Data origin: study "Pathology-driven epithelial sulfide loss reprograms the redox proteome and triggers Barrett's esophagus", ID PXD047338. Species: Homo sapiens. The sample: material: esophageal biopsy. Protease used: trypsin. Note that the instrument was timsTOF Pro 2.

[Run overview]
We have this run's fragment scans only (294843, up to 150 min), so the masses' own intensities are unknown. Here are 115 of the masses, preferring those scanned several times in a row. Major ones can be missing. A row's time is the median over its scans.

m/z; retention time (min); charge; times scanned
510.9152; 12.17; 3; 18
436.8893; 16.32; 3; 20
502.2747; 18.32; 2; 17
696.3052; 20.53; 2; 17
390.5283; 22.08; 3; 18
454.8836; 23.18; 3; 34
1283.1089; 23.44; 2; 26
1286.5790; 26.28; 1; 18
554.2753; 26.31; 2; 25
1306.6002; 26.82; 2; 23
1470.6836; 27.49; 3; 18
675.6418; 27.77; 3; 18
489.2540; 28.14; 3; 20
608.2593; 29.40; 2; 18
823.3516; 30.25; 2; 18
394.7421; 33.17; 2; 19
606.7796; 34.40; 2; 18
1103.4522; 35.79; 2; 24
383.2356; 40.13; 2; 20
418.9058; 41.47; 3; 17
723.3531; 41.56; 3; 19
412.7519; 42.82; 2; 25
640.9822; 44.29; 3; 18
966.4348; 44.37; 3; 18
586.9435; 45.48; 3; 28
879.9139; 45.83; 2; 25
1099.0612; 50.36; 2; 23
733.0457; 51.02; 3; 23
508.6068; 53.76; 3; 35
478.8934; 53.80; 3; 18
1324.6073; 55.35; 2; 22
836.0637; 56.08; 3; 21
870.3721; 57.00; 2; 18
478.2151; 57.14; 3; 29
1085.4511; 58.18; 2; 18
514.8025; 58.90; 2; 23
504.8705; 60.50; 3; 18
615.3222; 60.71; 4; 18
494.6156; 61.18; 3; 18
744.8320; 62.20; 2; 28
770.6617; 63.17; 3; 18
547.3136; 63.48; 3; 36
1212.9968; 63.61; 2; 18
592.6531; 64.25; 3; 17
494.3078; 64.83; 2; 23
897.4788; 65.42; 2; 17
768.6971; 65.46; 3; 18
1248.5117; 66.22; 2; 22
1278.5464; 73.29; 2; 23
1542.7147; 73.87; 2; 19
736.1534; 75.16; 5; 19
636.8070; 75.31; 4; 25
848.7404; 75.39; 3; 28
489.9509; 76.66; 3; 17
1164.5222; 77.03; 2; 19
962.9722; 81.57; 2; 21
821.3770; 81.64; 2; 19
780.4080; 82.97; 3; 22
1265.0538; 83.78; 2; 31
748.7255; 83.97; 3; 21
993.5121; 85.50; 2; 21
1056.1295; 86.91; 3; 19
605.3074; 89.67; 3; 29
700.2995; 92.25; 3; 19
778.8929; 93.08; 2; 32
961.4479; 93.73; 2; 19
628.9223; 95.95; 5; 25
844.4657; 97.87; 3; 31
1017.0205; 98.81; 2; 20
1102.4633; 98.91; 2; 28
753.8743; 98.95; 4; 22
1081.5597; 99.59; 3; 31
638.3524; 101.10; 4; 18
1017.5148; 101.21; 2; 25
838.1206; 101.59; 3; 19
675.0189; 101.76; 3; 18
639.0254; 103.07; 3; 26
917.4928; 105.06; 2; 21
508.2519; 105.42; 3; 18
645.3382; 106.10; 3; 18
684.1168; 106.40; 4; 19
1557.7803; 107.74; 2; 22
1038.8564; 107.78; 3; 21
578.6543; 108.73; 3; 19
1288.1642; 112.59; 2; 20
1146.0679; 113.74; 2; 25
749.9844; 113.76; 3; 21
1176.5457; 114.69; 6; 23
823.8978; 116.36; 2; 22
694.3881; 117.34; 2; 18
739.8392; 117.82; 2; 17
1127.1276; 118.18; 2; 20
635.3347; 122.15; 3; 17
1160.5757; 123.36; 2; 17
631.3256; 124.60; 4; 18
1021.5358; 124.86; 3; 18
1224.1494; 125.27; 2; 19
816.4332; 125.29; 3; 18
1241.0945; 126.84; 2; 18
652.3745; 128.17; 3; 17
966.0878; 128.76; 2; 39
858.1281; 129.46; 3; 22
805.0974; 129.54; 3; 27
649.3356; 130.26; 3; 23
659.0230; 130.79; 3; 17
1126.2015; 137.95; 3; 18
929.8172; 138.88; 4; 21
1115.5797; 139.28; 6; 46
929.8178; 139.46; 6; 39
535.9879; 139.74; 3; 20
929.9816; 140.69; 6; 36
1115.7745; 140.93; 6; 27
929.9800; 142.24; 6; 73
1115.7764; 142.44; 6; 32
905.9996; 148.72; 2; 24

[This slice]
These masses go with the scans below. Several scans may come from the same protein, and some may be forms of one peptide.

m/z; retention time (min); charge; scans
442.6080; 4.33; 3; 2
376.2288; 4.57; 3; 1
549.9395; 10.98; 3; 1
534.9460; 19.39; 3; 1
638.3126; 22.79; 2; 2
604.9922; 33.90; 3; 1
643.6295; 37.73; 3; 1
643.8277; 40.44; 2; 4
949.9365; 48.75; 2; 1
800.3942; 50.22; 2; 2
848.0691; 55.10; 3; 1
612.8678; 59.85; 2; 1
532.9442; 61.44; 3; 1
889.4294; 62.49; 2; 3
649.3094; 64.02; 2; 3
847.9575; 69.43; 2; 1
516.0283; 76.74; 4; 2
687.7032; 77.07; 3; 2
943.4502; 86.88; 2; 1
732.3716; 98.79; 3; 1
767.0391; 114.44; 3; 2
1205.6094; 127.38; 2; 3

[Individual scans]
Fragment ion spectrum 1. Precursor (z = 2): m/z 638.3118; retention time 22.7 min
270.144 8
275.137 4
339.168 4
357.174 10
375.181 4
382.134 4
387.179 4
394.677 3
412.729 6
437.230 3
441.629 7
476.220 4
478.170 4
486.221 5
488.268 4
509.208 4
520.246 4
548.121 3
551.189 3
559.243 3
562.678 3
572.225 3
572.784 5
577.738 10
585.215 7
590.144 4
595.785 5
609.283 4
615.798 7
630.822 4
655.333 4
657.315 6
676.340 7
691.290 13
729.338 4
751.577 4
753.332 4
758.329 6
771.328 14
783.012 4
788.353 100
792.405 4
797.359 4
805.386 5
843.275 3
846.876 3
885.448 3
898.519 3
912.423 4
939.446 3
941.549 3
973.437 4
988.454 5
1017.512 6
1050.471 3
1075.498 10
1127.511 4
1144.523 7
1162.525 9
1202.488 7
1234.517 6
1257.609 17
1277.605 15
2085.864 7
Peptide: ISSSLPSGNNN[Deamidated]GK
Chance of being right: 80%
Could also be: ISSSLPSGN[Deamidated]NNGK 10%; ISSSLPSGNN[Deamidated]NGK 10%
These differ only in where the modification sits.
Protein: Integrator complex subunit 12 (INTS12, Q96CB8)
Fragment ions under the best match:
270.144 8 b3-H2O
275.137 4 ?
339.168 4 ?
357.174 10 b4-H2O
375.181 4 b4
382.134 4 ?
387.179 4 ?
394.677 3 y8++
412.729 6 ?
437.230 3 ?
441.629 7 ?
476.220 4 ?
478.170 4 ?
486.221 5 y10-NH3++
488.268 4 b5
509.208 4 ?
520.246 4 ?
548.121 3 ?
551.189 3 ?
559.243 3 ?
562.678 3 ?
572.225 3 ?
572.784 5 ?
577.738 10 ?
585.215 7 ?
590.144 4 ?
595.785 5 ?
609.283 4 ?
615.798 7 ?
630.822 4 ?
655.333 4 ?
657.315 6 ?
676.340 7 ?
691.290 13 y7
729.338 4 ?
751.577 4 ?
753.332 4 ?
758.329 6 ?
771.328 14 y8-NH3
783.012 4 ?
788.353 100 y8
792.405 4 ?
797.359 4 ?
805.386 5 ?
843.275 3 ?
846.876 3 ?
885.448 3 ?
898.519 3 ?
912.423 4 ?
939.446 3 b10-H2O
941.549 3 ?
973.437 4 ?
988.454 5 y10
1017.512 6 ?
1050.471 3 ?
1075.498 10 y11
1127.511 4 ?
1144.523 7 y12-H2O
1162.525 9 y12
1202.488 7 ?
1234.517 6 ?
1257.609 17 ?
1277.605 15 ?
2085.864 7 ?

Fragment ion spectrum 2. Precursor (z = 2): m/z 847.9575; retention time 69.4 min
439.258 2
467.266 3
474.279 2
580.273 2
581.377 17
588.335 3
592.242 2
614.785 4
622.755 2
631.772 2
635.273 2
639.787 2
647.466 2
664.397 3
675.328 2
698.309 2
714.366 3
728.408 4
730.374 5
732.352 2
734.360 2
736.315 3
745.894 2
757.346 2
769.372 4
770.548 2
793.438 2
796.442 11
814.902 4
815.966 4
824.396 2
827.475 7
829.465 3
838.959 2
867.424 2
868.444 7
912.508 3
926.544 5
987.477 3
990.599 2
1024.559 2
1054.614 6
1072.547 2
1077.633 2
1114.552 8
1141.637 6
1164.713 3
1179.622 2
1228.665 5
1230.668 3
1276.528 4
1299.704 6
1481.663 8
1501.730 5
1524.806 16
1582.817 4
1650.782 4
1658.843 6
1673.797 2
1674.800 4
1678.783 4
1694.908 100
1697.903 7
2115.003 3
Peptide: LGPQASSQVVM[Oxidation]PPLVR
Chance of being right: 99%
Protein: Transcriptional repressor p66-alpha (GATAD2A, Q86YP4)
Fragment ions:
439.258 2 ?
467.266 3 b5
474.279 2 ?
580.273 2 ?
581.377 17 y5
588.335 3 ?
592.242 2 ?
614.785 4 ?
622.755 2 ?
631.772 2 ?
635.273 2 ?
639.787 2 ?
647.466 2 ?
664.397 3 ?
675.328 2 ?
698.309 2 ?
714.366 3 ?
728.408 4 y6
730.374 5 ?
732.352 2 ?
734.360 2 ?
736.315 3 ?
745.894 2 ?
757.346 2 ?
769.372 4 b8
770.548 2 ?
793.438 2 ?
796.442 11 ?
814.902 4 ?
815.966 4 parent-CH4SO++
824.396 2 ?
827.475 7 y7
829.465 3 ?
838.959 2 parent-H2O++
867.424 2 ?
868.444 7 b9
912.508 3 ?
926.544 5 y8
987.477 3 ?
990.599 2 y9-CH4SO
1024.559 2 ?
1054.614 6 y9
1072.547 2 ?
1077.633 2 y10-CH4SO
1114.552 8 b11
1141.637 6 y10
1164.713 3 ?
1179.622 2 ?
1228.665 5 y11
1230.668 3 ?
1276.528 4 ?
1299.704 6 y12
1481.663 8 ?
1501.730 5 ?
1524.806 16 y14
1582.817 4 ?
1650.782 4 ?
1658.843 6 ?
1673.797 2 ?
1674.800 4 ?
1678.783 4 ?
1694.908 100 parent
1697.903 7 ?
2115.003 3 ?

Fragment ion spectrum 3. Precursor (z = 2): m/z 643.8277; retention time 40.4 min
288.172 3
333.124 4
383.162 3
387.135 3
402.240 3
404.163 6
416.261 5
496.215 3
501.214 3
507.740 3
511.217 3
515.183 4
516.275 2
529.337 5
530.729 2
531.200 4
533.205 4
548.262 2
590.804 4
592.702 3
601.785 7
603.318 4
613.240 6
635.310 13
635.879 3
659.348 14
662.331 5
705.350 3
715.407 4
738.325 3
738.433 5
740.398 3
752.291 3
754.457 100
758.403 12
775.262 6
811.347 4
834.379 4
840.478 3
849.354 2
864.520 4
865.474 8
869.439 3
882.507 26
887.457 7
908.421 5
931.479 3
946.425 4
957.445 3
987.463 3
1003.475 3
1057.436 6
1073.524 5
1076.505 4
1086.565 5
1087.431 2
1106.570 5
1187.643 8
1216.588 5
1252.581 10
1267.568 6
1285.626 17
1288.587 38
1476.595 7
Peptide: EAGM[Oxidation]QPQLQIR
Chance of being right: 99%
Protein: Hypoxia up-regulated protein 1 (HYOU1, Q9Y4L1)
Fragment ions:
288.172 3 ?
333.124 4 int GM[Oxidation]Q
383.162 3 ?
387.135 3 b4-H2O
402.240 3 ?
404.163 6 ?
416.261 5 y3
496.215 3 ?
501.214 3 int M[Oxidation]QPQ
507.740 3 ?
511.217 3 ?
515.183 4 b5-H2O
516.275 2 ?
529.337 5 y4
530.729 2 ?
531.200 4 ?
533.205 4 b5
548.262 2 ?
590.804 4 ?
592.702 3 ?
601.785 7 ?
603.318 4 ?
613.240 6 b6-NH3
635.310 13 parent-NH3++
635.879 3 ?
659.348 14 ?
662.331 5 ?
705.350 3 ?
715.407 4 ?
738.325 3 ?
738.433 5 ?
740.398 3 ?
752.291 3 ?
754.457 100 y6
758.403 12 ?
775.262 6 ?
811.347 4 ?
834.379 4 ?
840.478 3 ?
849.354 2 ?
864.520 4 ?
865.474 8 y7-NH3
869.439 3 ?
882.507 26 y7
887.457 7 ?
908.421 5 ?
931.479 3 ?
946.425 4 ?
957.445 3 ?
987.463 3 ?
1003.475 3 ?
1057.436 6 ?
1073.524 5 ?
1076.505 4 ?
1086.565 5 y9
1087.431 2 ?
1106.570 5 ?
1187.643 8 ?
1216.588 5 ?
1252.581 10 ?
1267.568 6 ?
1285.626 17 ?
1288.587 38 ?
1476.595 7 ?

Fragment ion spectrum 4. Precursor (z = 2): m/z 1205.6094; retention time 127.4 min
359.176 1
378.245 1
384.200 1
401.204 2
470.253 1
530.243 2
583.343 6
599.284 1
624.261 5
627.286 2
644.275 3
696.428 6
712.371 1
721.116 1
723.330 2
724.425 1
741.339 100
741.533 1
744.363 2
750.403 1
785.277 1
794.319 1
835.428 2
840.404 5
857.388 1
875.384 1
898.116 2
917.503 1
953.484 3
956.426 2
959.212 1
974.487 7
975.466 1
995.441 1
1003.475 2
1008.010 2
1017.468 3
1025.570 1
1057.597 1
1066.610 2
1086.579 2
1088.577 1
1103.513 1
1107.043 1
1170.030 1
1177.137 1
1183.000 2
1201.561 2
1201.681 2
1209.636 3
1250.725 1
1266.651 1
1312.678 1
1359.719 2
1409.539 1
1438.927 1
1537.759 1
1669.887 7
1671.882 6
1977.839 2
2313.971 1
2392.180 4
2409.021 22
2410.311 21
Peptide: LDQILLN[Deamidated]GNNITM[Oxidation]LVPGGEGPEV
Chance of being right: 65%
Could also be: LDQILLNGN[Deamidated]NITM[Oxidation]LVPGGEGPEV 15%; LDQILLNGNN[Deamidated]ITM[Oxidation]LVPGGEGPEV 10%
These differ only in where the modification sits.
Protein: U6 snRNA-associated Sm-like protein LSm5 (LSM5, Q9Y4Y9)
Fragment ions under the best match:
359.176 1 ?
378.245 1 ?
384.200 1 ?
401.204 2 y4
470.253 1 b4
530.243 2 y5
583.343 6 b5
599.284 1 ?
624.261 5 ?
627.286 2 ?
644.275 3 y7
696.428 6 b6
712.371 1 ?
721.116 1 ?
723.330 2 y8-H2O
724.425 1 ?
741.339 100 y8
741.533 1 ?
744.363 2 ?
750.403 1 ?
785.277 1 ?
794.319 1 ?
835.428 2 ?
840.404 5 y9
857.388 1 ?
875.384 1 ?
898.116 2 ?
917.503 1 ?
953.484 3 y10
956.426 2 ?
959.212 1 ?
974.487 7 ?
975.466 1 ?
995.441 1 ?
1003.475 2 ?
1008.010 2 ?
1017.468 3 ?
1025.570 1 ?
1057.597 1 ?
1066.610 2 ?
1086.579 2 ?
1088.577 1 ?
1103.513 1 ?
1107.043 1 ?
1170.030 1 ?
1177.137 1 ?
1183.000 2 ?
1201.561 2 y12
1201.681 2 ?
1209.636 3 b11
1250.725 1 ?
1266.651 1 ?
1312.678 1 ?
1359.719 2 ?
1409.539 1 ?
1438.927 1 ?
1537.759 1 ?
1669.887 7 b15
1671.882 6 ?
1977.839 2 ?
2313.971 1 ?
2392.180 4 ?
2409.021 22 ?
2410.311 21 ?

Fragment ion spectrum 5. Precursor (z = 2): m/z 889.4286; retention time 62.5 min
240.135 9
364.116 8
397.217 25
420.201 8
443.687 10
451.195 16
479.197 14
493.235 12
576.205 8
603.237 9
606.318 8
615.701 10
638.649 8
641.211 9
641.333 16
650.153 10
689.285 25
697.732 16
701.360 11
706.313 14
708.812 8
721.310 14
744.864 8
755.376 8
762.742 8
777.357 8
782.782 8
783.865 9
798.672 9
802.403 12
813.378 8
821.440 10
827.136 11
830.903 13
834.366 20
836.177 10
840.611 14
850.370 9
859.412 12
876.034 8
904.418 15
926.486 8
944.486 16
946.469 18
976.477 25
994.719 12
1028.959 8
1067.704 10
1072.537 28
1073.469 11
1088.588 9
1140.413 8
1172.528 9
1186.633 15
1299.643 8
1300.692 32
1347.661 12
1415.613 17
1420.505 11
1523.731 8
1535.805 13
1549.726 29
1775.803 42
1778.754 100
Peptide: no reliable match

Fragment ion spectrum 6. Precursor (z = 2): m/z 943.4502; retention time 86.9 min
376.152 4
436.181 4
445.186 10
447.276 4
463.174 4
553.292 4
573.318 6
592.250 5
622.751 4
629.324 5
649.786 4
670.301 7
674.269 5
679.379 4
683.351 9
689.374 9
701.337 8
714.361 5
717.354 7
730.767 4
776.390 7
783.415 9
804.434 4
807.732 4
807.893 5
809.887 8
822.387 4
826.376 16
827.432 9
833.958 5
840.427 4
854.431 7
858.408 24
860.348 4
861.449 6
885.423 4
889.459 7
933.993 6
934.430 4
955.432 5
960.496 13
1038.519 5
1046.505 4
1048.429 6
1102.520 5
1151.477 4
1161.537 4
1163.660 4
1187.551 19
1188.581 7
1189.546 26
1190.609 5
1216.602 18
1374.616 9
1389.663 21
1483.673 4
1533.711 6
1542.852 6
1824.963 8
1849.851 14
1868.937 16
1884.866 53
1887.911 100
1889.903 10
Peptide: GLPQSTISFDGIYANM[Oxidation]R
Chance of being right: 90%
Protein: Ataxin-2 (ATXN2, Q99700)
Fragment ions:
376.152 4 ?
436.181 4 ?
445.186 10 ?
447.276 4 ?
463.174 4 ?
553.292 4 ?
573.318 6 ?
592.250 5 ?
622.751 4 ?
629.324 5 ?
649.786 4 ?
670.301 7 y5
674.269 5 ?
679.379 4 b7-H2O
683.351 9 ?
689.374 9 ?
701.337 8 ?
714.361 5 ?
717.354 7 ?
730.767 4 ?
776.390 7 ?
783.415 9 ?
804.434 4 ?
807.732 4 ?
807.893 5 ?
809.887 8 y14++
822.387 4 ?
826.376 16 ?
827.432 9 ?
833.958 5 ?
840.427 4 ?
854.431 7 ?
858.408 24 y15++
860.348 4 ?
861.449 6 ?
885.423 4 ?
889.459 7 ?
933.993 6 ?
934.430 4 ?
955.432 5 y8
960.496 13 ?
1038.519 5 ?
1046.505 4 b10
1048.429 6 ?
1102.520 5 y9
1151.477 4 ?
1161.537 4 ?
1163.660 4 ?
1187.551 19 ?
1188.581 7 ?
1189.546 26 y10
1190.609 5 ?
1216.602 18 b12
1374.616 9 ?
1389.663 21 ?
1483.673 4 ?
1533.711 6 ?
1542.852 6 ?
1824.963 8 ?
1849.851 14 ?
1868.937 16 ?
1884.866 53 ?
1887.911 100 ?
1889.903 10 ?

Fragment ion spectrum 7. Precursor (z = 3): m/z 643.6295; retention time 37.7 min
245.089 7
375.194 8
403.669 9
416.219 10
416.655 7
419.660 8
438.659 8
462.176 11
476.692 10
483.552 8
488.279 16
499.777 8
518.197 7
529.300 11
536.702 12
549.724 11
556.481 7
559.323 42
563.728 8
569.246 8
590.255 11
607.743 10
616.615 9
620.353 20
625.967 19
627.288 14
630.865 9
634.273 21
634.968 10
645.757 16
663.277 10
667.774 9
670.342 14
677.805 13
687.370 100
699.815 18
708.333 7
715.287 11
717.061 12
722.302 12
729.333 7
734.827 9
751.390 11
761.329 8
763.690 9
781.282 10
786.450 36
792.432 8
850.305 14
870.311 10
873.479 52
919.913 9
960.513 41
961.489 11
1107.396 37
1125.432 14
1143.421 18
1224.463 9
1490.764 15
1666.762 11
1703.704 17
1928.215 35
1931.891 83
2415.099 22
Peptide: DM[Oxidation]KDQM[Oxidation]STSSVQALAER
Chance of being right: 99%
Protein: Syntaxin-6 (STX6, O43752)
Fragment ions:
245.089 7 b4-NH3++
375.194 8 y3
403.669 9 ?
416.219 10 ?
416.655 7 ?
419.660 8 ?
438.659 8 ?
462.176 11 ?
476.692 10 ?
483.552 8 ?
488.279 16 y4
499.777 8 ?
518.197 7 ?
529.300 11 ?
536.702 12 ?
549.724 11 ?
556.481 7 ?
559.323 42 y5
563.728 8 ?
569.246 8 ?
590.255 11 ?
607.743 10 ?
616.615 9 ?
620.353 20 ?
625.967 19 ?
627.288 14 ?
630.865 9 ?
634.273 21 ?
634.968 10 ?
645.757 16 ?
663.277 10 ?
667.774 9 ?
670.342 14 y6-NH3
677.805 13 ?
687.370 100 y6
699.815 18 ?
708.333 7 ?
715.287 11 ?
717.061 12 ?
722.302 12 ?
729.333 7 ?
734.827 9 ?
751.390 11 ?
761.329 8 ?
763.690 9 ?
781.282 10 b6
786.450 36 y7
792.432 8 ?
850.305 14 b7-H2O
870.311 10 ?
873.479 52 y8
919.913 9 ?
960.513 41 y9
961.489 11 ?
1107.396 37 ?
1125.432 14 b10-H2O
1143.421 18 b10
1224.463 9 b11-H2O
1490.764 15 ?
1666.762 11 ?
1703.704 17 ?
1928.215 35 ?
1931.891 83 ?
2415.099 22 ?

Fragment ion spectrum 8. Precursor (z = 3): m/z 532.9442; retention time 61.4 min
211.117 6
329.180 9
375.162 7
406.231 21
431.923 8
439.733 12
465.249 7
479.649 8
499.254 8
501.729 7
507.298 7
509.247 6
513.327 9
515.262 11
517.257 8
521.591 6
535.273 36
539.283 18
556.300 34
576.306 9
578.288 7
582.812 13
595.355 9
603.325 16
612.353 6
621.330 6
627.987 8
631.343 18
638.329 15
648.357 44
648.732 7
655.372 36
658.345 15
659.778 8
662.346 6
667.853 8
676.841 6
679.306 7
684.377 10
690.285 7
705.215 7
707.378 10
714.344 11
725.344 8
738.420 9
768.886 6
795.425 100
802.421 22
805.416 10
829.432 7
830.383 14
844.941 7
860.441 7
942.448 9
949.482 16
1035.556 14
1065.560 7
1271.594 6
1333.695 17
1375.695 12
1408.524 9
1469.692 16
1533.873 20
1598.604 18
Peptide: AKELNVM[Oxidation]FIETSAK
Chance of being right: 99%
Protein: Ras-related protein Rab-6A (RAB6A, P20340)
Fragment ions:
211.117 6 ?
329.180 9 b3
375.162 7 ?
406.231 21 y4
431.923 8 ?
439.733 12 ?
465.249 7 ?
479.649 8 ?
499.254 8 ?
501.729 7 ?
507.298 7 ?
509.247 6 ?
513.327 9 ?
515.262 11 ?
517.257 8 y5-H2O
521.591 6 ?
535.273 36 y5
539.283 18 b5-NH3
556.300 34 b5
576.306 9 ?
578.288 7 y10++
582.812 13 ?
595.355 9 ?
603.325 16 ?
612.353 6 ?
621.330 6 ?
627.987 8 ?
631.343 18 ?
638.329 15 b11-NH3++
648.357 44 y6
648.732 7 ?
655.372 36 b6
658.345 15 ?
659.778 8 ?
662.346 6 ?
667.853 8 ?
676.841 6 ?
679.306 7 ?
684.377 10 ?
690.285 7 ?
705.215 7 ?
707.378 10 ?
714.344 11 ?
725.344 8 ?
738.420 9 b7-CH4SO
768.886 6 ?
795.425 100 y7
802.421 22 b7
805.416 10 ?
829.432 7 ?
830.383 14 ?
844.941 7 ?
860.441 7 ?
942.448 9 y8
949.482 16 b8
1035.556 14 ?
1065.560 7 ?
1271.594 6 ?
1333.695 17 y12-CH4SO
1375.695 12 ?
1408.524 9 ?
1469.692 16 ?
1533.873 20 ?
1598.604 18 ?

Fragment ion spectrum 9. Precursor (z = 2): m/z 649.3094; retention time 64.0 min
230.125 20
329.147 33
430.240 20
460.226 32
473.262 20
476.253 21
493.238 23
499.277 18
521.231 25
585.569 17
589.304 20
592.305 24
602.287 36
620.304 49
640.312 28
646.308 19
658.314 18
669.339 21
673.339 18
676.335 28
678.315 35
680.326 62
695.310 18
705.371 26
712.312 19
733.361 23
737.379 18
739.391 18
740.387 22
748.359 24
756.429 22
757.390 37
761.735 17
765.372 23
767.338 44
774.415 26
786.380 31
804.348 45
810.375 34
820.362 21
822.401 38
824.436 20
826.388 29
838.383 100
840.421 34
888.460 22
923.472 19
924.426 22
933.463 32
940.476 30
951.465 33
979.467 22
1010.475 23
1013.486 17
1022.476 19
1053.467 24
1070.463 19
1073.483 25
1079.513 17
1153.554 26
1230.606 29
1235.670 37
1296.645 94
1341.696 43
Peptide: FQSSAVM[Oxidation]ALQEA
Chance of being right: 99%
Protein: Histone H3.1 (H3C1, P68431) (or a close relative)
Fragment ions:
230.125 20 ?
329.147 33 y3-H2O
430.240 20 ?
460.226 32 ?
473.262 20 ?
476.253 21 ?
493.238 23 a5
499.277 18 ?
521.231 25 b5
585.569 17 ?
589.304 20 ?
592.305 24 a6
602.287 36 b6-H2O
620.304 49 b6
640.312 28 parent-H2O++
646.308 19 ?
658.314 18 ?
669.339 21 ?
673.339 18 ?
676.335 28 ?
678.315 35 y6
680.326 62 ?
695.310 18 ?
705.371 26 ?
712.312 19 ?
733.361 23 ?
737.379 18 ?
739.391 18 ?
740.387 22 ?
748.359 24 ?
756.429 22 ?
757.390 37 ?
761.735 17 ?
765.372 23 ?
767.338 44 b7
774.415 26 ?
786.380 31 ?
804.348 45 ?
810.375 34 ?
820.362 21 b8-H2O
822.401 38 ?
824.436 20 ?
826.388 29 ?
838.383 100 b8
840.421 34 ?
888.460 22 ?
923.472 19 ?
924.426 22 ?
933.463 32 b9-H2O
940.476 30 ?
951.465 33 b9
979.467 22 ?
1010.475 23 ?
1013.486 17 ?
1022.476 19 y10
1053.467 24 ?
1070.463 19 ?
1073.483 25 ?
1079.513 17 b10
1153.554 26 ?
1230.606 29 ?
1235.670 37 ?
1296.645 94 ?
1341.696 43 ?

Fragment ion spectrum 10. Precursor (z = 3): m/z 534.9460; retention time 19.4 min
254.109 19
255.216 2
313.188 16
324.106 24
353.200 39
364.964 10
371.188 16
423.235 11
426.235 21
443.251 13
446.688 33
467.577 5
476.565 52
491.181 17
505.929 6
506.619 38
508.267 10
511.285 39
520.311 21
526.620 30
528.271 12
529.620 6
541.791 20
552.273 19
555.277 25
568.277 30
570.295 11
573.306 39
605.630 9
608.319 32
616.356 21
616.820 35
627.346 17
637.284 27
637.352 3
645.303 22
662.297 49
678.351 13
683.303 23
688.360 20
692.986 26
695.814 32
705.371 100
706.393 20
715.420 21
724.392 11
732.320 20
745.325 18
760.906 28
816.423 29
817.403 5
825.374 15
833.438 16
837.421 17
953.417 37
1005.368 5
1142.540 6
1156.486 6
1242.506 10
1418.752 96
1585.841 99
Peptide: SPSVSPSKQPVSTSSK
Chance of being right: 90%
Protein: Syndetin (VPS50, Q96JG6)
Fragment ions:
254.109 19 b3-H2O
255.216 2 ?
313.188 16 ?
324.106 24 ?
353.200 39 ?
364.964 10 ?
371.188 16 b4
423.235 11 ?
426.235 21 ?
443.251 13 ?
446.688 33 ?
467.577 5 ?
476.565 52 ?
491.181 17 ?
505.929 6 ?
506.619 38 ?
508.267 10 ?
511.285 39 ?
520.311 21 ?
526.620 30 ?
528.271 12 ?
529.620 6 ?
541.791 20 ?
552.273 19 ?
555.277 25 b6
568.277 30 ?
570.295 11 ?
573.306 39 y11++
605.630 9 ?
608.319 32 y6
616.356 21 ?
616.820 35 y12++
627.346 17 ?
637.284 27 ?
637.352 3 ?
645.303 22 ?
662.297 49 ?
678.351 13 ?
683.303 23 ?
688.360 20 ?
692.986 26 ?
695.814 32 ?
705.371 100 y7
706.393 20 ?
715.420 21 ?
724.392 11 ?
732.320 20 ?
745.325 18 ?
760.906 28 ?
816.423 29 ?
817.403 5 ?
825.374 15 ?
833.438 16 y8
837.421 17 ?
953.417 37 ?
1005.368 5 ?
1142.540 6 ?
1156.486 6 ?
1242.506 10 ?
1418.752 96 y14
1585.841 99 ?

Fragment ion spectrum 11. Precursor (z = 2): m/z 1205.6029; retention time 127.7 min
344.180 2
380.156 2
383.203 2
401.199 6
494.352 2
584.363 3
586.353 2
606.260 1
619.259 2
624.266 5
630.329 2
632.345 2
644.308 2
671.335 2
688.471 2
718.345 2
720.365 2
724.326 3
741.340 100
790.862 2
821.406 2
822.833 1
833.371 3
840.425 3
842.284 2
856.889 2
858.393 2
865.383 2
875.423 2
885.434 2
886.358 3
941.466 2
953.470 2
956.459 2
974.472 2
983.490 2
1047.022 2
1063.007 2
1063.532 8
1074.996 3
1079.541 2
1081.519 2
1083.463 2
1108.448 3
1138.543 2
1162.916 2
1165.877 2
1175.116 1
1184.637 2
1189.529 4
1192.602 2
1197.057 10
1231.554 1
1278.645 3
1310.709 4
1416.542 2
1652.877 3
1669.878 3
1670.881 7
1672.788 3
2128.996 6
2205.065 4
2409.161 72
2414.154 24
Peptide: LDQILLN[Deamidated]GNNITM[Oxidation]LVPGGEGPEV
Chance of being right: 45%
Could also be: LDQILLNGN[Deamidated]NITM[Oxidation]LVPGGEGPEV 5%
These differ only in where the modification sits.
Protein: U6 snRNA-associated Sm-like protein LSm5 (LSM5, Q9Y4Y9), if the peptide is right
Fragment ions under the best match:
344.180 2 y3
380.156 2 ?
383.203 2 ?
401.199 6 y4
494.352 2 ?
584.363 3 ?
586.353 2 ?
606.260 1 ?
619.259 2 ?
624.266 5 ?
630.329 2 ?
632.345 2 ?
644.308 2 ?
671.335 2 ?
688.471 2 ?
718.345 2 ?
720.365 2 ?
724.326 3 ?
741.340 100 y8
790.862 2 ?
821.406 2 ?
822.833 1 ?
833.371 3 ?
840.425 3 y9
842.284 2 ?
856.889 2 ?
858.393 2 ?
865.383 2 ?
875.423 2 ?
885.434 2 ?
886.358 3 ?
941.466 2 ?
953.470 2 ?
956.459 2 ?
974.472 2 ?
983.490 2 ?
1047.022 2 ?
1063.007 2 ?
1063.532 8 ?
1074.996 3 ?
1079.541 2 b10-NH3
1081.519 2 ?
1083.463 2 ?
1108.448 3 ?
1138.543 2 ?
1162.916 2 ?
1165.877 2 ?
1175.116 1 ?
1184.637 2 ?
1189.529 4 ?
1192.602 2 b11-NH3
1197.057 10 ?
1231.554 1 ?
1278.645 3 ?
1310.709 4 b12
1416.542 2 ?
1652.877 3 b15-NH3
1669.878 3 b15
1670.881 7 ?
1672.788 3 ?
2128.996 6 ?
2205.065 4 ?
2409.161 72 ?
2414.154 24 ?

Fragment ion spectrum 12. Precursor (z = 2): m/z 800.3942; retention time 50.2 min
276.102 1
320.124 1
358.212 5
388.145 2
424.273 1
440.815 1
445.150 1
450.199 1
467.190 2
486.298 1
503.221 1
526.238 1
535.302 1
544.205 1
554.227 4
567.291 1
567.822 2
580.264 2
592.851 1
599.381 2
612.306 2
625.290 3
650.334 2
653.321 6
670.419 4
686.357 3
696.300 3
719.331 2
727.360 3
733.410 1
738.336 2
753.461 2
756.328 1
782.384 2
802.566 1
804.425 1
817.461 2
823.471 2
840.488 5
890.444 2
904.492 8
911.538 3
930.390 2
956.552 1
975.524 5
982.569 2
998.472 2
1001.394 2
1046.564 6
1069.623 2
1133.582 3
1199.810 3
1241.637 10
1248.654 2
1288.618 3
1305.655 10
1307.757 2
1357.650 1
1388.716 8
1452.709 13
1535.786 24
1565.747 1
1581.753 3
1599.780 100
Peptide: FFGDSAASM[Oxidation]AIKNPK
Chance of being right: 99%
Protein: Hypoxia up-regulated protein 1 (HYOU1, Q9Y4L1)
Fragment ions:
276.102 1 ?
320.124 1 int FGD
358.212 5 y3
388.145 2 ?
424.273 1 ?
440.815 1 ?
445.150 1 ?
450.199 1 ?
467.190 2 b4
486.298 1 y4
503.221 1 ?
526.238 1 ?
535.302 1 ?
544.205 1 ?
554.227 4 b5
567.291 1 ?
567.822 2 ?
580.264 2 ?
592.851 1 ?
599.381 2 y5
612.306 2 ?
625.290 3 ?
650.334 2 ?
653.321 6 y13++
670.419 4 y6
686.357 3 ?
696.300 3 b7
719.331 2 ?
727.360 3 ?
733.410 1 ?
738.336 2 ?
753.461 2 y7-CH4SO
756.328 1 ?
782.384 2 ?
802.566 1 ?
804.425 1 ?
817.461 2 y7
823.471 2 ?
840.488 5 y8-CH4SO
890.444 2 ?
904.492 8 y8
911.538 3 ?
930.390 2 ?
956.552 1 ?
975.524 5 y9
982.569 2 y10-CH4SO
998.472 2 ?
1001.394 2 b10
1046.564 6 y10
1069.623 2 ?
1133.582 3 y11
1199.810 3 ?
1241.637 10 y13-CH4SO
1248.654 2 ?
1288.618 3 y13-NH3
1305.655 10 y13
1307.757 2 ?
1357.650 1 ?
1388.716 8 y14-CH4SO
1452.709 13 y14
1535.786 24 ?
1565.747 1 ?
1581.753 3 ?
1599.780 100 parent

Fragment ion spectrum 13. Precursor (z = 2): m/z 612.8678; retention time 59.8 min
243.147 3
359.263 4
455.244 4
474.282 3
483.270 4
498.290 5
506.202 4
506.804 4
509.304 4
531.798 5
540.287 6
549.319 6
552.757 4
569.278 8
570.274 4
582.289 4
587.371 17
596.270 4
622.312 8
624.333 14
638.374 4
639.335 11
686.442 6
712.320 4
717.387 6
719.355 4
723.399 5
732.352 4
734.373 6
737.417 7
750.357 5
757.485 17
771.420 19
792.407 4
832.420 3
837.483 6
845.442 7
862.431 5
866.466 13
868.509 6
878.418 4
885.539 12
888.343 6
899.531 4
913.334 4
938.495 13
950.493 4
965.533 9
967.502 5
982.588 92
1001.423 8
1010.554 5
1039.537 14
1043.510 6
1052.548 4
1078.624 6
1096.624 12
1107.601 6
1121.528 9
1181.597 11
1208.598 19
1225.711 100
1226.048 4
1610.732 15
Peptide: KNPQAVLDVLK
Chance of being right: 99%
Protein: Serine/threonine-protein kinase PAK 2 (PAK2, Q13177) (or a close relative)
Fragment ions:
243.147 3 b2
359.263 4 y3
455.244 4 ?
474.282 3 y4
483.270 4 b9++
498.290 5 ?
506.202 4 ?
506.804 4 ?
509.304 4 int PQAVL
531.798 5 ?
540.287 6 ?
549.319 6 ?
552.757 4 ?
569.278 8 ?
570.274 4 ?
582.289 4 ?
587.371 17 y5
596.270 4 ?
622.312 8 ?
624.333 14 int PQAVLD
638.374 4 b6
639.335 11 ?
686.442 6 y6
712.320 4 ?
717.387 6 ?
719.355 4 ?
723.399 5 ?
732.352 4 ?
734.373 6 ?
737.417 7 ?
750.357 5 ?
757.485 17 y7
771.420 19 ?
792.407 4 ?
832.420 3 ?
837.483 6 ?
845.442 7 ?
862.431 5 ?
866.466 13 b8
868.509 6 y8-NH3
878.418 4 ?
885.539 12 y8
888.343 6 ?
899.531 4 ?
913.334 4 ?
938.495 13 ?
950.493 4 ?
965.533 9 b9
967.502 5 ?
982.588 92 y9
1001.423 8 ?
1010.554 5 ?
1039.537 14 ?
1043.510 6 ?
1052.548 4 ?
1078.624 6 b10
1096.624 12 y10
1107.601 6 ?
1121.528 9 ?
1181.597 11 ?
1208.598 19 ?
1225.711 100 ?
1226.048 4 ?
1610.732 15 ?

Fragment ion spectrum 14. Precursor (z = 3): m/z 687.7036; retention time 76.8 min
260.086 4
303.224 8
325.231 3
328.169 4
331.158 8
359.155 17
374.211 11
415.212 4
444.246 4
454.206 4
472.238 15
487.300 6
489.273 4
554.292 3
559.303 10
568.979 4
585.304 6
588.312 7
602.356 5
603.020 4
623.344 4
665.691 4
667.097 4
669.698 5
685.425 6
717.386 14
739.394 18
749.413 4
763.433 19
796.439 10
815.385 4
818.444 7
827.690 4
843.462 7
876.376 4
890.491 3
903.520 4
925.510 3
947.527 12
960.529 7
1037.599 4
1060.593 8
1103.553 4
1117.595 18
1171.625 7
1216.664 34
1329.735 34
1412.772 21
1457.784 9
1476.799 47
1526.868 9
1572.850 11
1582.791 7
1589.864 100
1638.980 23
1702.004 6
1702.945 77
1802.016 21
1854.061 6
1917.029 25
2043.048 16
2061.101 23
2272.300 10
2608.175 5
Peptide: GSDVIIM[Oxidation]LVGNKTDLADKR
Chance of being right: 99%
Protein: Ras-related protein Rab-6A (RAB6A, P20340) (or a close relative)
Fragment ions:
260.086 4 b3
303.224 8 ?
325.231 3 ?
328.169 4 ?
331.158 8 a4
359.155 17 b4
374.211 11 int IIM[Oxidation]
415.212 4 ?
444.246 4 a5
454.206 4 ?
472.238 15 b5
487.300 6 ?
489.273 4 y4
554.292 3 ?
559.303 10 y10++
568.979 4 ?
585.304 6 ?
588.312 7 ?
602.356 5 y5
603.020 4 ?
623.344 4 ?
665.691 4 ?
667.097 4 ?
669.698 5 ?
685.425 6 ?
717.386 14 y6
739.394 18 ?
749.413 4 ?
763.433 19 ?
796.439 10 ?
815.385 4 ?
818.444 7 y7
827.690 4 ?
843.462 7 y15-NH3++
876.376 4 ?
890.491 3 ?
903.520 4 ?
925.510 3 ?
947.527 12 ?
960.529 7 ?
1037.599 4 ?
1060.593 8 y9
1103.553 4 ?
1117.595 18 y10
1171.625 7 ?
1216.664 34 y11
1329.735 34 y12
1412.772 21 ?
1457.784 9 ?
1476.799 47 y13
1526.868 9 ?
1572.850 11 b15
1582.791 7 ?
1589.864 100 y14
1638.980 23 ?
1702.004 6 ?
1702.945 77 y15
1802.016 21 y16
1854.061 6 ?
1917.029 25 y17
2043.048 16 ?
2061.101 23 parent
2272.300 10 ?
2608.175 5 ?

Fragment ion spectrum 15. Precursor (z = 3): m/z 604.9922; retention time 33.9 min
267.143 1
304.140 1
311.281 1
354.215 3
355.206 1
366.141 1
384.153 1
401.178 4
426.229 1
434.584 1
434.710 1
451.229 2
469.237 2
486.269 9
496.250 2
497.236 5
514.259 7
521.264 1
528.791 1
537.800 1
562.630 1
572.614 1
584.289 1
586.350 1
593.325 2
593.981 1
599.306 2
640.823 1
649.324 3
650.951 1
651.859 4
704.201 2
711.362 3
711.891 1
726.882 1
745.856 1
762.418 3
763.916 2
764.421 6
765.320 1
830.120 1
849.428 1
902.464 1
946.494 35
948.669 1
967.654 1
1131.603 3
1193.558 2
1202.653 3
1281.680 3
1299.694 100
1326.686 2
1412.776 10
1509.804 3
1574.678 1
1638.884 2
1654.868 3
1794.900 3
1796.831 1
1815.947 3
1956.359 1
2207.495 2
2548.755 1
Peptide: GTQNIPAGKPSLQTSSAR
Chance of being right: 99%
Protein: Transcriptional repressor p66-alpha (GATAD2A, Q86YP4)
Fragment ions:
267.143 1 ?
304.140 1 ?
311.281 1 ?
354.215 3 int PAGK
355.206 1 ?
366.141 1 ?
384.153 1 b4-NH3
401.178 4 b4
426.229 1 ?
434.584 1 ?
434.710 1 ?
451.229 2 ?
469.237 2 ?
486.269 9 ?
496.250 2 b5-H2O
497.236 5 b5-NH3
514.259 7 b5
521.264 1 y5
528.791 1 y10-H2O++
537.800 1 y10++
562.630 1 ?
572.614 1 ?
584.289 1 ?
586.350 1 ?
593.325 2 ?
593.981 1 ?
599.306 2 parent-NH3+++
640.823 1 ?
649.324 3 y6
650.951 1 ?
651.859 4 ?
704.201 2 ?
711.362 3 ?
711.891 1 ?
726.882 1 ?
745.856 1 ?
762.418 3 y7
763.916 2 y15++
764.421 6 ?
765.320 1 ?
830.120 1 ?
849.428 1 y8
902.464 1 ?
946.494 35 y9
948.669 1 ?
967.654 1 ?
1131.603 3 y11
1193.558 2 ?
1202.653 3 y12
1281.680 3 y13-H2O
1299.694 100 y13
1326.686 2 ?
1412.776 10 y14
1509.804 3 y15-NH3
1574.678 1 ?
1638.884 2 ?
1654.868 3 y16
1794.900 3 ?
1796.831 1 ?
1815.947 3 ?
1956.359 1 ?
2207.495 2 ?
2548.755 1 ?

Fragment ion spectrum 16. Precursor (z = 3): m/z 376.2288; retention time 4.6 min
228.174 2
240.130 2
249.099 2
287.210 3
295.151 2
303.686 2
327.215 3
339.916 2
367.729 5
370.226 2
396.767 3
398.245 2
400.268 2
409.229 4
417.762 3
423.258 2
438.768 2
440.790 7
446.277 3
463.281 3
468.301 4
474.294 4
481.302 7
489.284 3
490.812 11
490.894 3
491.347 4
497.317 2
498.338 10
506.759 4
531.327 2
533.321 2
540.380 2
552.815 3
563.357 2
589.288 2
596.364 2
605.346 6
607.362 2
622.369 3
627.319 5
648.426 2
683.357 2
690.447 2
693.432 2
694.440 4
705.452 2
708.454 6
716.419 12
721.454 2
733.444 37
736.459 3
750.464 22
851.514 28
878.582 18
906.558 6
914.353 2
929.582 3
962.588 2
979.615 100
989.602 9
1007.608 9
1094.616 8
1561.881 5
Peptide: FTKPRPRPK
Chance of being right: 99%
Protein: Hypoxia up-regulated protein 1 (HYOU1, Q9Y4L1)
Fragment ions:
228.174 2 ?
240.130 2 ?
249.099 2 ?
287.210 3 ?
295.151 2 ?
303.686 2 ?
327.215 3 y5++
339.916 2 ?
367.729 5 ?
370.226 2 parent-H2O+++
396.767 3 ?
398.245 2 ?
400.268 2 y3
409.229 4 ?
417.762 3 ?
423.258 2 ?
438.768 2 ?
440.790 7 ?
446.277 3 ?
463.281 3 ?
468.301 4 ?
474.294 4 ?
481.302 7 y8-H2O++
489.284 3 ?
490.812 11 ?
490.894 3 ?
491.347 4 ?
497.317 2 y4
498.338 10 ?
506.759 4 ?
531.327 2 ?
533.321 2 ?
540.380 2 ?
552.815 3 ?
563.357 2 ?
589.288 2 ?
596.364 2 ?
605.346 6 ?
607.362 2 ?
622.369 3 ?
627.319 5 ?
648.426 2 ?
683.357 2 ?
690.447 2 ?
693.432 2 ?
694.440 4 ?
705.452 2 ?
708.454 6 ?
716.419 12 ?
721.454 2 ?
733.444 37 y6-NH3
736.459 3 ?
750.464 22 y6
851.514 28 ?
878.582 18 y7
906.558 6 ?
914.353 2 ?
929.582 3 ?
962.588 2 y8-NH3
979.615 100 y8
989.602 9 ?
1007.608 9 ?
1094.616 8 ?
1561.881 5 ?

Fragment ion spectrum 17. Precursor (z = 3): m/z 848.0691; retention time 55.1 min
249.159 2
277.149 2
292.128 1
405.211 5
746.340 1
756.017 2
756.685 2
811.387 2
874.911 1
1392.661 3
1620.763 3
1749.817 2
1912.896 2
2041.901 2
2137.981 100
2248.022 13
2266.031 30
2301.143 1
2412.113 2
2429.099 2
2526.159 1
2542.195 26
Peptide: LYQPEYQEVSTEEQREEISGK
Chance of being right: 90%
Protein: Hypoxia up-regulated protein 1 (HYOU1, Q9Y4L1)
Fragment ions:
249.159 2 a2
277.149 2 ?
292.128 1 int YQ
405.211 5 b3
746.340 1 ?
756.017 2 y19+++
756.685 2 ?
811.387 2 ?
874.911 1 y15++
1392.661 3 y12
1620.763 3 y14
1749.817 2 ?
1912.896 2 ?
2041.901 2 ?
2137.981 100 y18
2248.022 13 y19-H2O
2266.031 30 y19
2301.143 1 ?
2412.113 2 ?
2429.099 2 y20
2526.159 1 ?
2542.195 26 parent

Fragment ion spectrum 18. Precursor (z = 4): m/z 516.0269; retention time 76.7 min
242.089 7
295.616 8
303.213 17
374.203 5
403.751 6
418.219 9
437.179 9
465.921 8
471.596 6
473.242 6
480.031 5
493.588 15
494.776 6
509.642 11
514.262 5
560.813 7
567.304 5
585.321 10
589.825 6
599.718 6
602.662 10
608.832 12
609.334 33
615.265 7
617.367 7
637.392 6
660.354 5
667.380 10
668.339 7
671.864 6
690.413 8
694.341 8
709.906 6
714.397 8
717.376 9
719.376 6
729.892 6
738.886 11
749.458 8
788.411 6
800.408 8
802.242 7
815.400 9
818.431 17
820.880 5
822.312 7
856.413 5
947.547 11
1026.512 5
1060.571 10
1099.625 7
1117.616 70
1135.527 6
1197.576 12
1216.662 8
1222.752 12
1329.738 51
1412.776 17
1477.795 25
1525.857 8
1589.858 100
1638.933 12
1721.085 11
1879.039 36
The same neutral mass as scan 14, at another charge and at about the same time. Shared peaks include that scan's y6, y7, y9, y11, y12 and y14.
Peptide: GSDVIIM[Oxidation]LVGNKTDLADKR
Chance of being right: 99%
Protein: Ras-related protein Rab-6A (RAB6A, P20340) (or a close relative)
Fragment ions:
242.089 7 ?
295.616 8 ?
303.213 17 y2
374.203 5 ?
403.751 6 ?
418.219 9 ?
437.179 9 ?
465.921 8 ?
471.596 6 ?
473.242 6 ?
480.031 5 ?
493.588 15 ?
494.776 6 ?
509.642 11 ?
514.262 5 ?
560.813 7 ?
567.304 5 b6-H2O
585.321 10 b6
589.825 6 ?
599.718 6 ?
602.662 10 ?
608.832 12 y11++
609.334 33 ?
615.265 7 ?
617.367 7 ?
637.392 6 ?
660.354 5 ?
667.380 10 ?
668.339 7 ?
671.864 6 ?
690.413 8 ?
694.341 8 ?
709.906 6 ?
714.397 8 ?
717.376 9 y6
719.376 6 ?
729.892 6 y13-H2O++
738.886 11 y13++
749.458 8 ?
788.411 6 ?
800.408 8 y7-H2O
802.242 7 ?
815.400 9 ?
818.431 17 y7
820.880 5 ?
822.312 7 ?
856.413 5 ?
947.547 11 ?
1026.512 5 ?
1060.571 10 y9
1099.625 7 ?
1117.616 70 ?
1135.527 6 ?
1197.576 12 ?
1216.662 8 y11
1222.752 12 ?
1329.738 51 y12
1412.776 17 y13-CH4SO
1477.795 25 ?
1525.857 8 y14-CH4SO
1589.858 100 y14
1638.933 12 y15-CH4SO
1721.085 11 ?
1879.039 36 ?

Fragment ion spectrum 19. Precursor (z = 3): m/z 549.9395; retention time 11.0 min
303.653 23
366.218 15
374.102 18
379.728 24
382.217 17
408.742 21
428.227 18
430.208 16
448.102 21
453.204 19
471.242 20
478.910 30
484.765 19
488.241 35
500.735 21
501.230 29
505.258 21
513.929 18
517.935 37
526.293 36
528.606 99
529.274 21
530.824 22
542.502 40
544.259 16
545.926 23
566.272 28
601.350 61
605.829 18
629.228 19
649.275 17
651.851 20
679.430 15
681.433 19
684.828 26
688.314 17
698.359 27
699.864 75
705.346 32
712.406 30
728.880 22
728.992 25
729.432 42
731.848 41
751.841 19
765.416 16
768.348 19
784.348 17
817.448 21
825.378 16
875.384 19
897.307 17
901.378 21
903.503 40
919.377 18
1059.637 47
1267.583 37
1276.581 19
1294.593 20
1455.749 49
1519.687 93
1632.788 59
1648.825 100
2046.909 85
Peptide: KGPAEDM[Oxidation]SSKLNQAR
Chance of being right: 99%
Protein: Cytoskeleton-associated protein 5 (CKAP5, Q14008)
Fragment ions:
303.653 23 ?
366.218 15 ?
374.102 18 ?
379.728 24 ?
382.217 17 ?
408.742 21 y7++
428.227 18 ?
430.208 16 ?
448.102 21 ?
453.204 19 ?
471.242 20 ?
478.910 30 ?
484.765 19 ?
488.241 35 ?
500.735 21 ?
501.230 29 ?
505.258 21 ?
513.929 18 ?
517.935 37 ?
526.293 36 ?
528.606 99 parent-CH4SO+++
529.274 21 ?
530.824 22 ?
542.502 40 ?
544.259 16 parent-NH3+++
545.926 23 ?
566.272 28 ?
601.350 61 y5
605.829 18 ?
629.228 19 ?
649.275 17 ?
651.851 20 ?
679.430 15 ?
681.433 19 ?
684.828 26 ?
688.314 17 ?
698.359 27 ?
699.864 75 ?
705.346 32 ?
712.406 30 y6-NH3
728.880 22 ?
728.992 25 ?
729.432 42 y6
731.848 41 y13++
751.841 19 y14-NH3++
765.416 16 ?
768.348 19 b8-CH4SO
784.348 17 ?
817.448 21 ?
825.378 16 ?
875.384 19 ?
897.307 17 ?
901.378 21 b9-H2O
903.503 40 y8
919.377 18 b9
1059.637 47 ?
1267.583 37 ?
1276.581 19 y11-H2O
1294.593 20 y11
1455.749 49 ?
1519.687 93 y14
1632.788 59 ?
1648.825 100 ?
2046.909 85 ?

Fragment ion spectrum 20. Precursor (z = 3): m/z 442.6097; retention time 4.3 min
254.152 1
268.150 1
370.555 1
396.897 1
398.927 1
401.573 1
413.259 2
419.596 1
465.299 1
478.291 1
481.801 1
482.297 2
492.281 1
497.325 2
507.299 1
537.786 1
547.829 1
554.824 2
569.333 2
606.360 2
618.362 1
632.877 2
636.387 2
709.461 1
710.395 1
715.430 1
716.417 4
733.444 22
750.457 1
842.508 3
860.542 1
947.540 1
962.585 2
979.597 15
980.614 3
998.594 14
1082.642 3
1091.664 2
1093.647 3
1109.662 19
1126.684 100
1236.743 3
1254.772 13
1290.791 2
Against scan 16, the neutral mass is about 199.14 Da heavier. The peaks in common include that scan's y4, y6 and y8.
Peptide: AKFTKPRPRPK
Chance of being right: 99%
Protein: Hypoxia up-regulated protein 1 (HYOU1, Q9Y4L1)
Fragment ions:
254.152 1 ?
268.150 1 ?
370.555 1 ?
396.897 1 ?
398.927 1 ?
401.573 1 ?
413.259 2 ?
419.596 1 ?
465.299 1 ?
478.291 1 ?
481.801 1 y8-NH3++
482.297 2 ?
492.281 1 ?
497.325 2 y4
507.299 1 ?
537.786 1 ?
547.829 1 ?
554.824 2 ?
569.333 2 ?
606.360 2 ?
618.362 1 ?
632.877 2 ?
636.387 2 y5-NH3
709.461 1 ?
710.395 1 ?
715.430 1 ?
716.417 4 ?
733.444 22 y6-NH3
750.457 1 y6
842.508 3 ?
860.542 1 ?
947.540 1 ?
962.585 2 y8-NH3
979.597 15 y8
980.614 3 ?
998.594 14 ?
1082.642 3 b9
1091.664 2 ?
1093.647 3 ?
1109.662 19 y9-NH3
1126.684 100 y9
1236.743 3 y10-H2O
1254.772 13 y10
1290.791 2 ?

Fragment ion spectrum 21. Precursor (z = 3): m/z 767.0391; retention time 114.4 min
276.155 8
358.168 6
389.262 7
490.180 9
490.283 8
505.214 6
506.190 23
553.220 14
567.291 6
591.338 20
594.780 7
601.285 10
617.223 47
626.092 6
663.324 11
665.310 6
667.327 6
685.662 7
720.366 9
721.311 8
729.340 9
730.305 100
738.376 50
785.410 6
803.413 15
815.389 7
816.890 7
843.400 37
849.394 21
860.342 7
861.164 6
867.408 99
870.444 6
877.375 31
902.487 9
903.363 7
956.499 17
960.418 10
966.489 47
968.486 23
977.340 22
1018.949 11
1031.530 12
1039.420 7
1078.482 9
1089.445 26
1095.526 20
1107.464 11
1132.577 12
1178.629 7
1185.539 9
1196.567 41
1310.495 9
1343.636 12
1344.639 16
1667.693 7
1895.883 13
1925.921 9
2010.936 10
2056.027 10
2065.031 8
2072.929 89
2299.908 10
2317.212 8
Peptide: LIPEM[Oxidation]DQIFTEVEM[Oxidation]TTLEK
Chance of being right: 99%
Protein: Hypoxia up-regulated protein 1 (HYOU1, Q9Y4L1)
Fragment ions:
276.155 8 y2
358.168 6 ?
389.262 7 ?
490.180 9 ?
490.283 8 y4
505.214 6 ?
506.190 23 ?
553.220 14 ?
567.291 6 ?
591.338 20 y5
594.780 7 ?
601.285 10 ?
617.223 47 int PEM[Oxidation]DQ
626.092 6 ?
663.324 11 y11-H2O++
665.310 6 ?
667.327 6 ?
685.662 7 ?
720.366 9 y6-H2O
721.311 8 ?
729.340 9 y18+++
730.305 100 int PEM[Oxidation]DQI
738.376 50 y6
785.410 6 ?
803.413 15 y7-CH4SO
815.389 7 ?
816.890 7 ?
843.400 37 b7
849.394 21 y7-H2O
860.342 7 ?
861.164 6 ?
867.408 99 y7
870.444 6 ?
877.375 31 ?
902.487 9 y8-CH4SO
903.363 7 ?
956.499 17 ?
960.418 10 ?
966.489 47 y8
968.486 23 ?
977.340 22 ?
1018.949 11 ?
1031.530 12 y9-CH4SO
1039.420 7 ?
1078.482 9 y9-NH3
1089.445 26 ?
1095.526 20 y9
1107.464 11 ?
1132.577 12 y10-CH4SO
1178.629 7 ?
1185.539 9 ?
1196.567 41 y10
1310.495 9 ?
1343.636 12 y11
1344.639 16 y11 M+1
1667.693 7 ?
1895.883 13 ?
1925.921 9 ?
2010.936 10 ?
2056.027 10 ?
2065.031 8 ?
2072.929 89 y17
2299.908 10 ?
2317.212 8 ?

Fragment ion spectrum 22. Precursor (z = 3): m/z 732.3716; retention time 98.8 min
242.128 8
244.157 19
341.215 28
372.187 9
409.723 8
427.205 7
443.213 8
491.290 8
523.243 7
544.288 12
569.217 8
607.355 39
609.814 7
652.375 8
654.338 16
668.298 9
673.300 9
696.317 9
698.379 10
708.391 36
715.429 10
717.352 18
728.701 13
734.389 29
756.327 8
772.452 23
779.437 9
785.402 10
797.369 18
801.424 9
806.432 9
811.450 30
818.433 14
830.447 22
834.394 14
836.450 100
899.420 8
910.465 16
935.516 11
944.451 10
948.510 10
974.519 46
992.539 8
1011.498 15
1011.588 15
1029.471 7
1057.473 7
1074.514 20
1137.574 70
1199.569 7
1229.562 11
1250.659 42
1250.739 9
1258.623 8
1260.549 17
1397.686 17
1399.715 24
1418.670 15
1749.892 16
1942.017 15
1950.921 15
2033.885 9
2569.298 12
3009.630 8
Peptide: LSAASTWLEDEGVGATTVM[Oxidation]LK
Chance of being right: 90%
Protein: Hypoxia up-regulated protein 1 (HYOU1, Q9Y4L1)
Fragment ions:
242.128 8 ?
244.157 19 ?
341.215 28 ?
372.187 9 ?
409.723 8 y8-H2O++
427.205 7 ?
443.213 8 ?
491.290 8 ?
523.243 7 ?
544.288 12 ?
569.217 8 ?
607.355 39 ?
609.814 7 ?
652.375 8 ?
654.338 16 ?
668.298 9 ?
673.300 9 ?
696.317 9 ?
698.379 10 ?
708.391 36 y6
715.429 10 y7-CH4SO
717.352 18 b7
728.701 13 ?
734.389 29 ?
756.327 8 ?
772.452 23 y8-CH4SO
779.437 9 y7
785.402 10 ?
797.369 18 ?
801.424 9 ?
806.432 9 ?
811.450 30 ?
818.433 14 y8-H2O
830.447 22 b8
834.394 14 ?
836.450 100 y8
899.420 8 ?
910.465 16 ?
935.516 11 y9
944.451 10 ?
948.510 10 ?
974.519 46 y10-H2O
992.539 8 y10
1011.498 15 ?
1011.588 15 ?
1029.471 7 ?
1057.473 7 ?
1074.514 20 b10
1137.574 70 ?
1199.569 7 ?
1229.562 11 ?
1250.659 42 ?
1250.739 9 ?
1258.623 8 ?
1260.549 17 ?
1397.686 17 ?
1399.715 24 ?
1418.670 15 ?
1749.892 16 ?
1942.017 15 ?
1950.921 15 ?
2033.885 9 ?
2569.298 12 ?
3009.630 8 ?
Another precursor seems to contribute: TLIYYLDEIPPK (2+, m/z 732.90): y3 341.215, y7 811.450, b8 1011.498, y9 1137.574, y10 1250.659

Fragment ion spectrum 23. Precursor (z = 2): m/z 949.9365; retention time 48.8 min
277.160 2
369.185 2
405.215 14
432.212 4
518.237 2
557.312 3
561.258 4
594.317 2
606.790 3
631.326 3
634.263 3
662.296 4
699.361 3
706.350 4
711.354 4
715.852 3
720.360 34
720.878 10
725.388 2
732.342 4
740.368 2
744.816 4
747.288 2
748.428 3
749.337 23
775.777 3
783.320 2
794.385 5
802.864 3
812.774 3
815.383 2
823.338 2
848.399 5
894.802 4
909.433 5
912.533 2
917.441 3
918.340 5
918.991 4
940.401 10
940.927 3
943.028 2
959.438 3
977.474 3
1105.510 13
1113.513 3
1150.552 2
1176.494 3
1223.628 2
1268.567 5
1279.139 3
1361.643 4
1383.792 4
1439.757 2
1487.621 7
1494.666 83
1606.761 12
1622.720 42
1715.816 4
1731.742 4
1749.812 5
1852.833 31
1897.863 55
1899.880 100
Relative to scan 17, the neutral mass is about 643.33 Da lighter. The peaks in common include that scan's b3. Shifted by that mass: that scan's y12 to 749.337 (y6 here), y18 to 1494.666 (y12 here), y19 to 1622.720 (y13 here).
Peptide: LYQPEYQEVSTEEQR
Chance of being right: 99%
Protein: Hypoxia up-regulated protein 1 (HYOU1, Q9Y4L1)
Fragment ions:
277.160 2 b2
369.185 2 ?
405.215 14 b3
432.212 4 y3
518.237 2 ?
557.312 3 ?
561.258 4 y4
594.317 2 ?
606.790 3 ?
631.326 3 ?
634.263 3 ?
662.296 4 ?
699.361 3 ?
706.350 4 ?
711.354 4 ?
715.852 3 ?
720.360 34 ?
720.878 10 ?
725.388 2 ?
732.342 4 ?
740.368 2 ?
744.816 4 ?
747.288 2 ?
748.428 3 ?
749.337 23 y6
775.777 3 ?
783.320 2 ?
794.385 5 b6
802.864 3 y13-H2O++
812.774 3 ?
815.383 2 ?
823.338 2 ?
848.399 5 y7
894.802 4 ?
909.433 5 ?
912.533 2 ?
917.441 3 ?
918.340 5 ?
918.991 4 ?
940.401 10 ?
940.927 3 parent-H2O++
943.028 2 ?
959.438 3 y8-H2O
977.474 3 ?
1105.510 13 y9
1113.513 3 ?
1150.552 2 b9
1176.494 3 ?
1223.628 2 ?
1268.567 5 y10
1279.139 3 ?
1361.643 4 ?
1383.792 4 ?
1439.757 2 ?
1487.621 7 ?
1494.666 83 y12
1606.761 12 ?
1622.720 42 y13
1715.816 4 ?
1731.742 4 ?
1749.812 5 ?
1852.833 31 ?
1897.863 55 ?
1899.880 100 ?

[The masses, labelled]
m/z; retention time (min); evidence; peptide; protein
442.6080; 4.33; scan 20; AKFTKPRPRPK; HYOU1
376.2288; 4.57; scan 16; FTKPRPRPK; HYOU1
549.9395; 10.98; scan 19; KGPAEDM[Oxidation]SSKLNQAR; CKAP5
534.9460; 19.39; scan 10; SPSVSPSKQPVSTSSK; VPS50
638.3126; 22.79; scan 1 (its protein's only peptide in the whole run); ISSSLPSGNNN[Deamidated]GK (site uncertain); INTS12 (rests on one peptide)
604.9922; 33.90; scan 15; GTQNIPAGKPSLQTSSAR; GATAD2A
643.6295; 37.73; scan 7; DM[Oxidation]KDQM[Oxidation]STSSVQALAER; STX6
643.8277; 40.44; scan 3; EAGM[Oxidation]QPQLQIR; HYOU1
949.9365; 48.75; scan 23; LYQPEYQEVSTEEQR; HYOU1
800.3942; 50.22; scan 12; FFGDSAASM[Oxidation]AIKNPK; HYOU1
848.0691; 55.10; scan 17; LYQPEYQEVSTEEQREEISGK; HYOU1
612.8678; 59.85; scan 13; KNPQAVLDVLK; PAK2 (or a close relative)
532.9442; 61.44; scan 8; AKELNVM[Oxidation]FIETSAK; RAB6A
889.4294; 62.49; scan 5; unassigned; -
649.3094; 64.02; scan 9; FQSSAVM[Oxidation]ALQEA; H3C1 (or a close relative)
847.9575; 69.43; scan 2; LGPQASSQVVM[Oxidation]PPLVR; GATAD2A
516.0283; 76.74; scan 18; GSDVIIM[Oxidation]LVGNKTDLADKR; RAB6A (or a close relative)
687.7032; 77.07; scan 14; GSDVIIM[Oxidation]LVGNKTDLADKR; RAB6A (or a close relative)
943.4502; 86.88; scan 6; GLPQSTISFDGIYANM[Oxidation]R; ATXN2
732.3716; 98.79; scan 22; LSAASTWLEDEGVGATTVM[Oxidation]LK; HYOU1
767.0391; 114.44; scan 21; LIPEM[Oxidation]DQIFTEVEM[Oxidation]TTLEK; HYOU1
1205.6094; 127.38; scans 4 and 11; LDQILLN[Deamidated]GNNITM[Oxidation]LVPGGEGPEV (site uncertain); LSM5

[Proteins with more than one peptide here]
- Scans 2 and 15: 2 peptides of Transcriptional repressor p66-alpha (GATAD2A, Q86YP4). These scans cover residues 196-213 and 234-249 of its 633 residues.
- Scans 3, 12, 16, 17, 20, 21, 22 and 23: 8 peptides of Hypoxia up-regulated protein 1 (HYOU1, Q9Y4L1). These scans cover residues 80-94, 252-262, 754-795, 841-859 and 909-919 of its 999 residues.
- Scans 8, 14 and 18: 2 peptides of Ras-related protein Rab-6A (RAB6A, P20340). These scans cover residues 116-134 and 145-158 of its 208 residues. 1 of the peptides could also come from a close relative.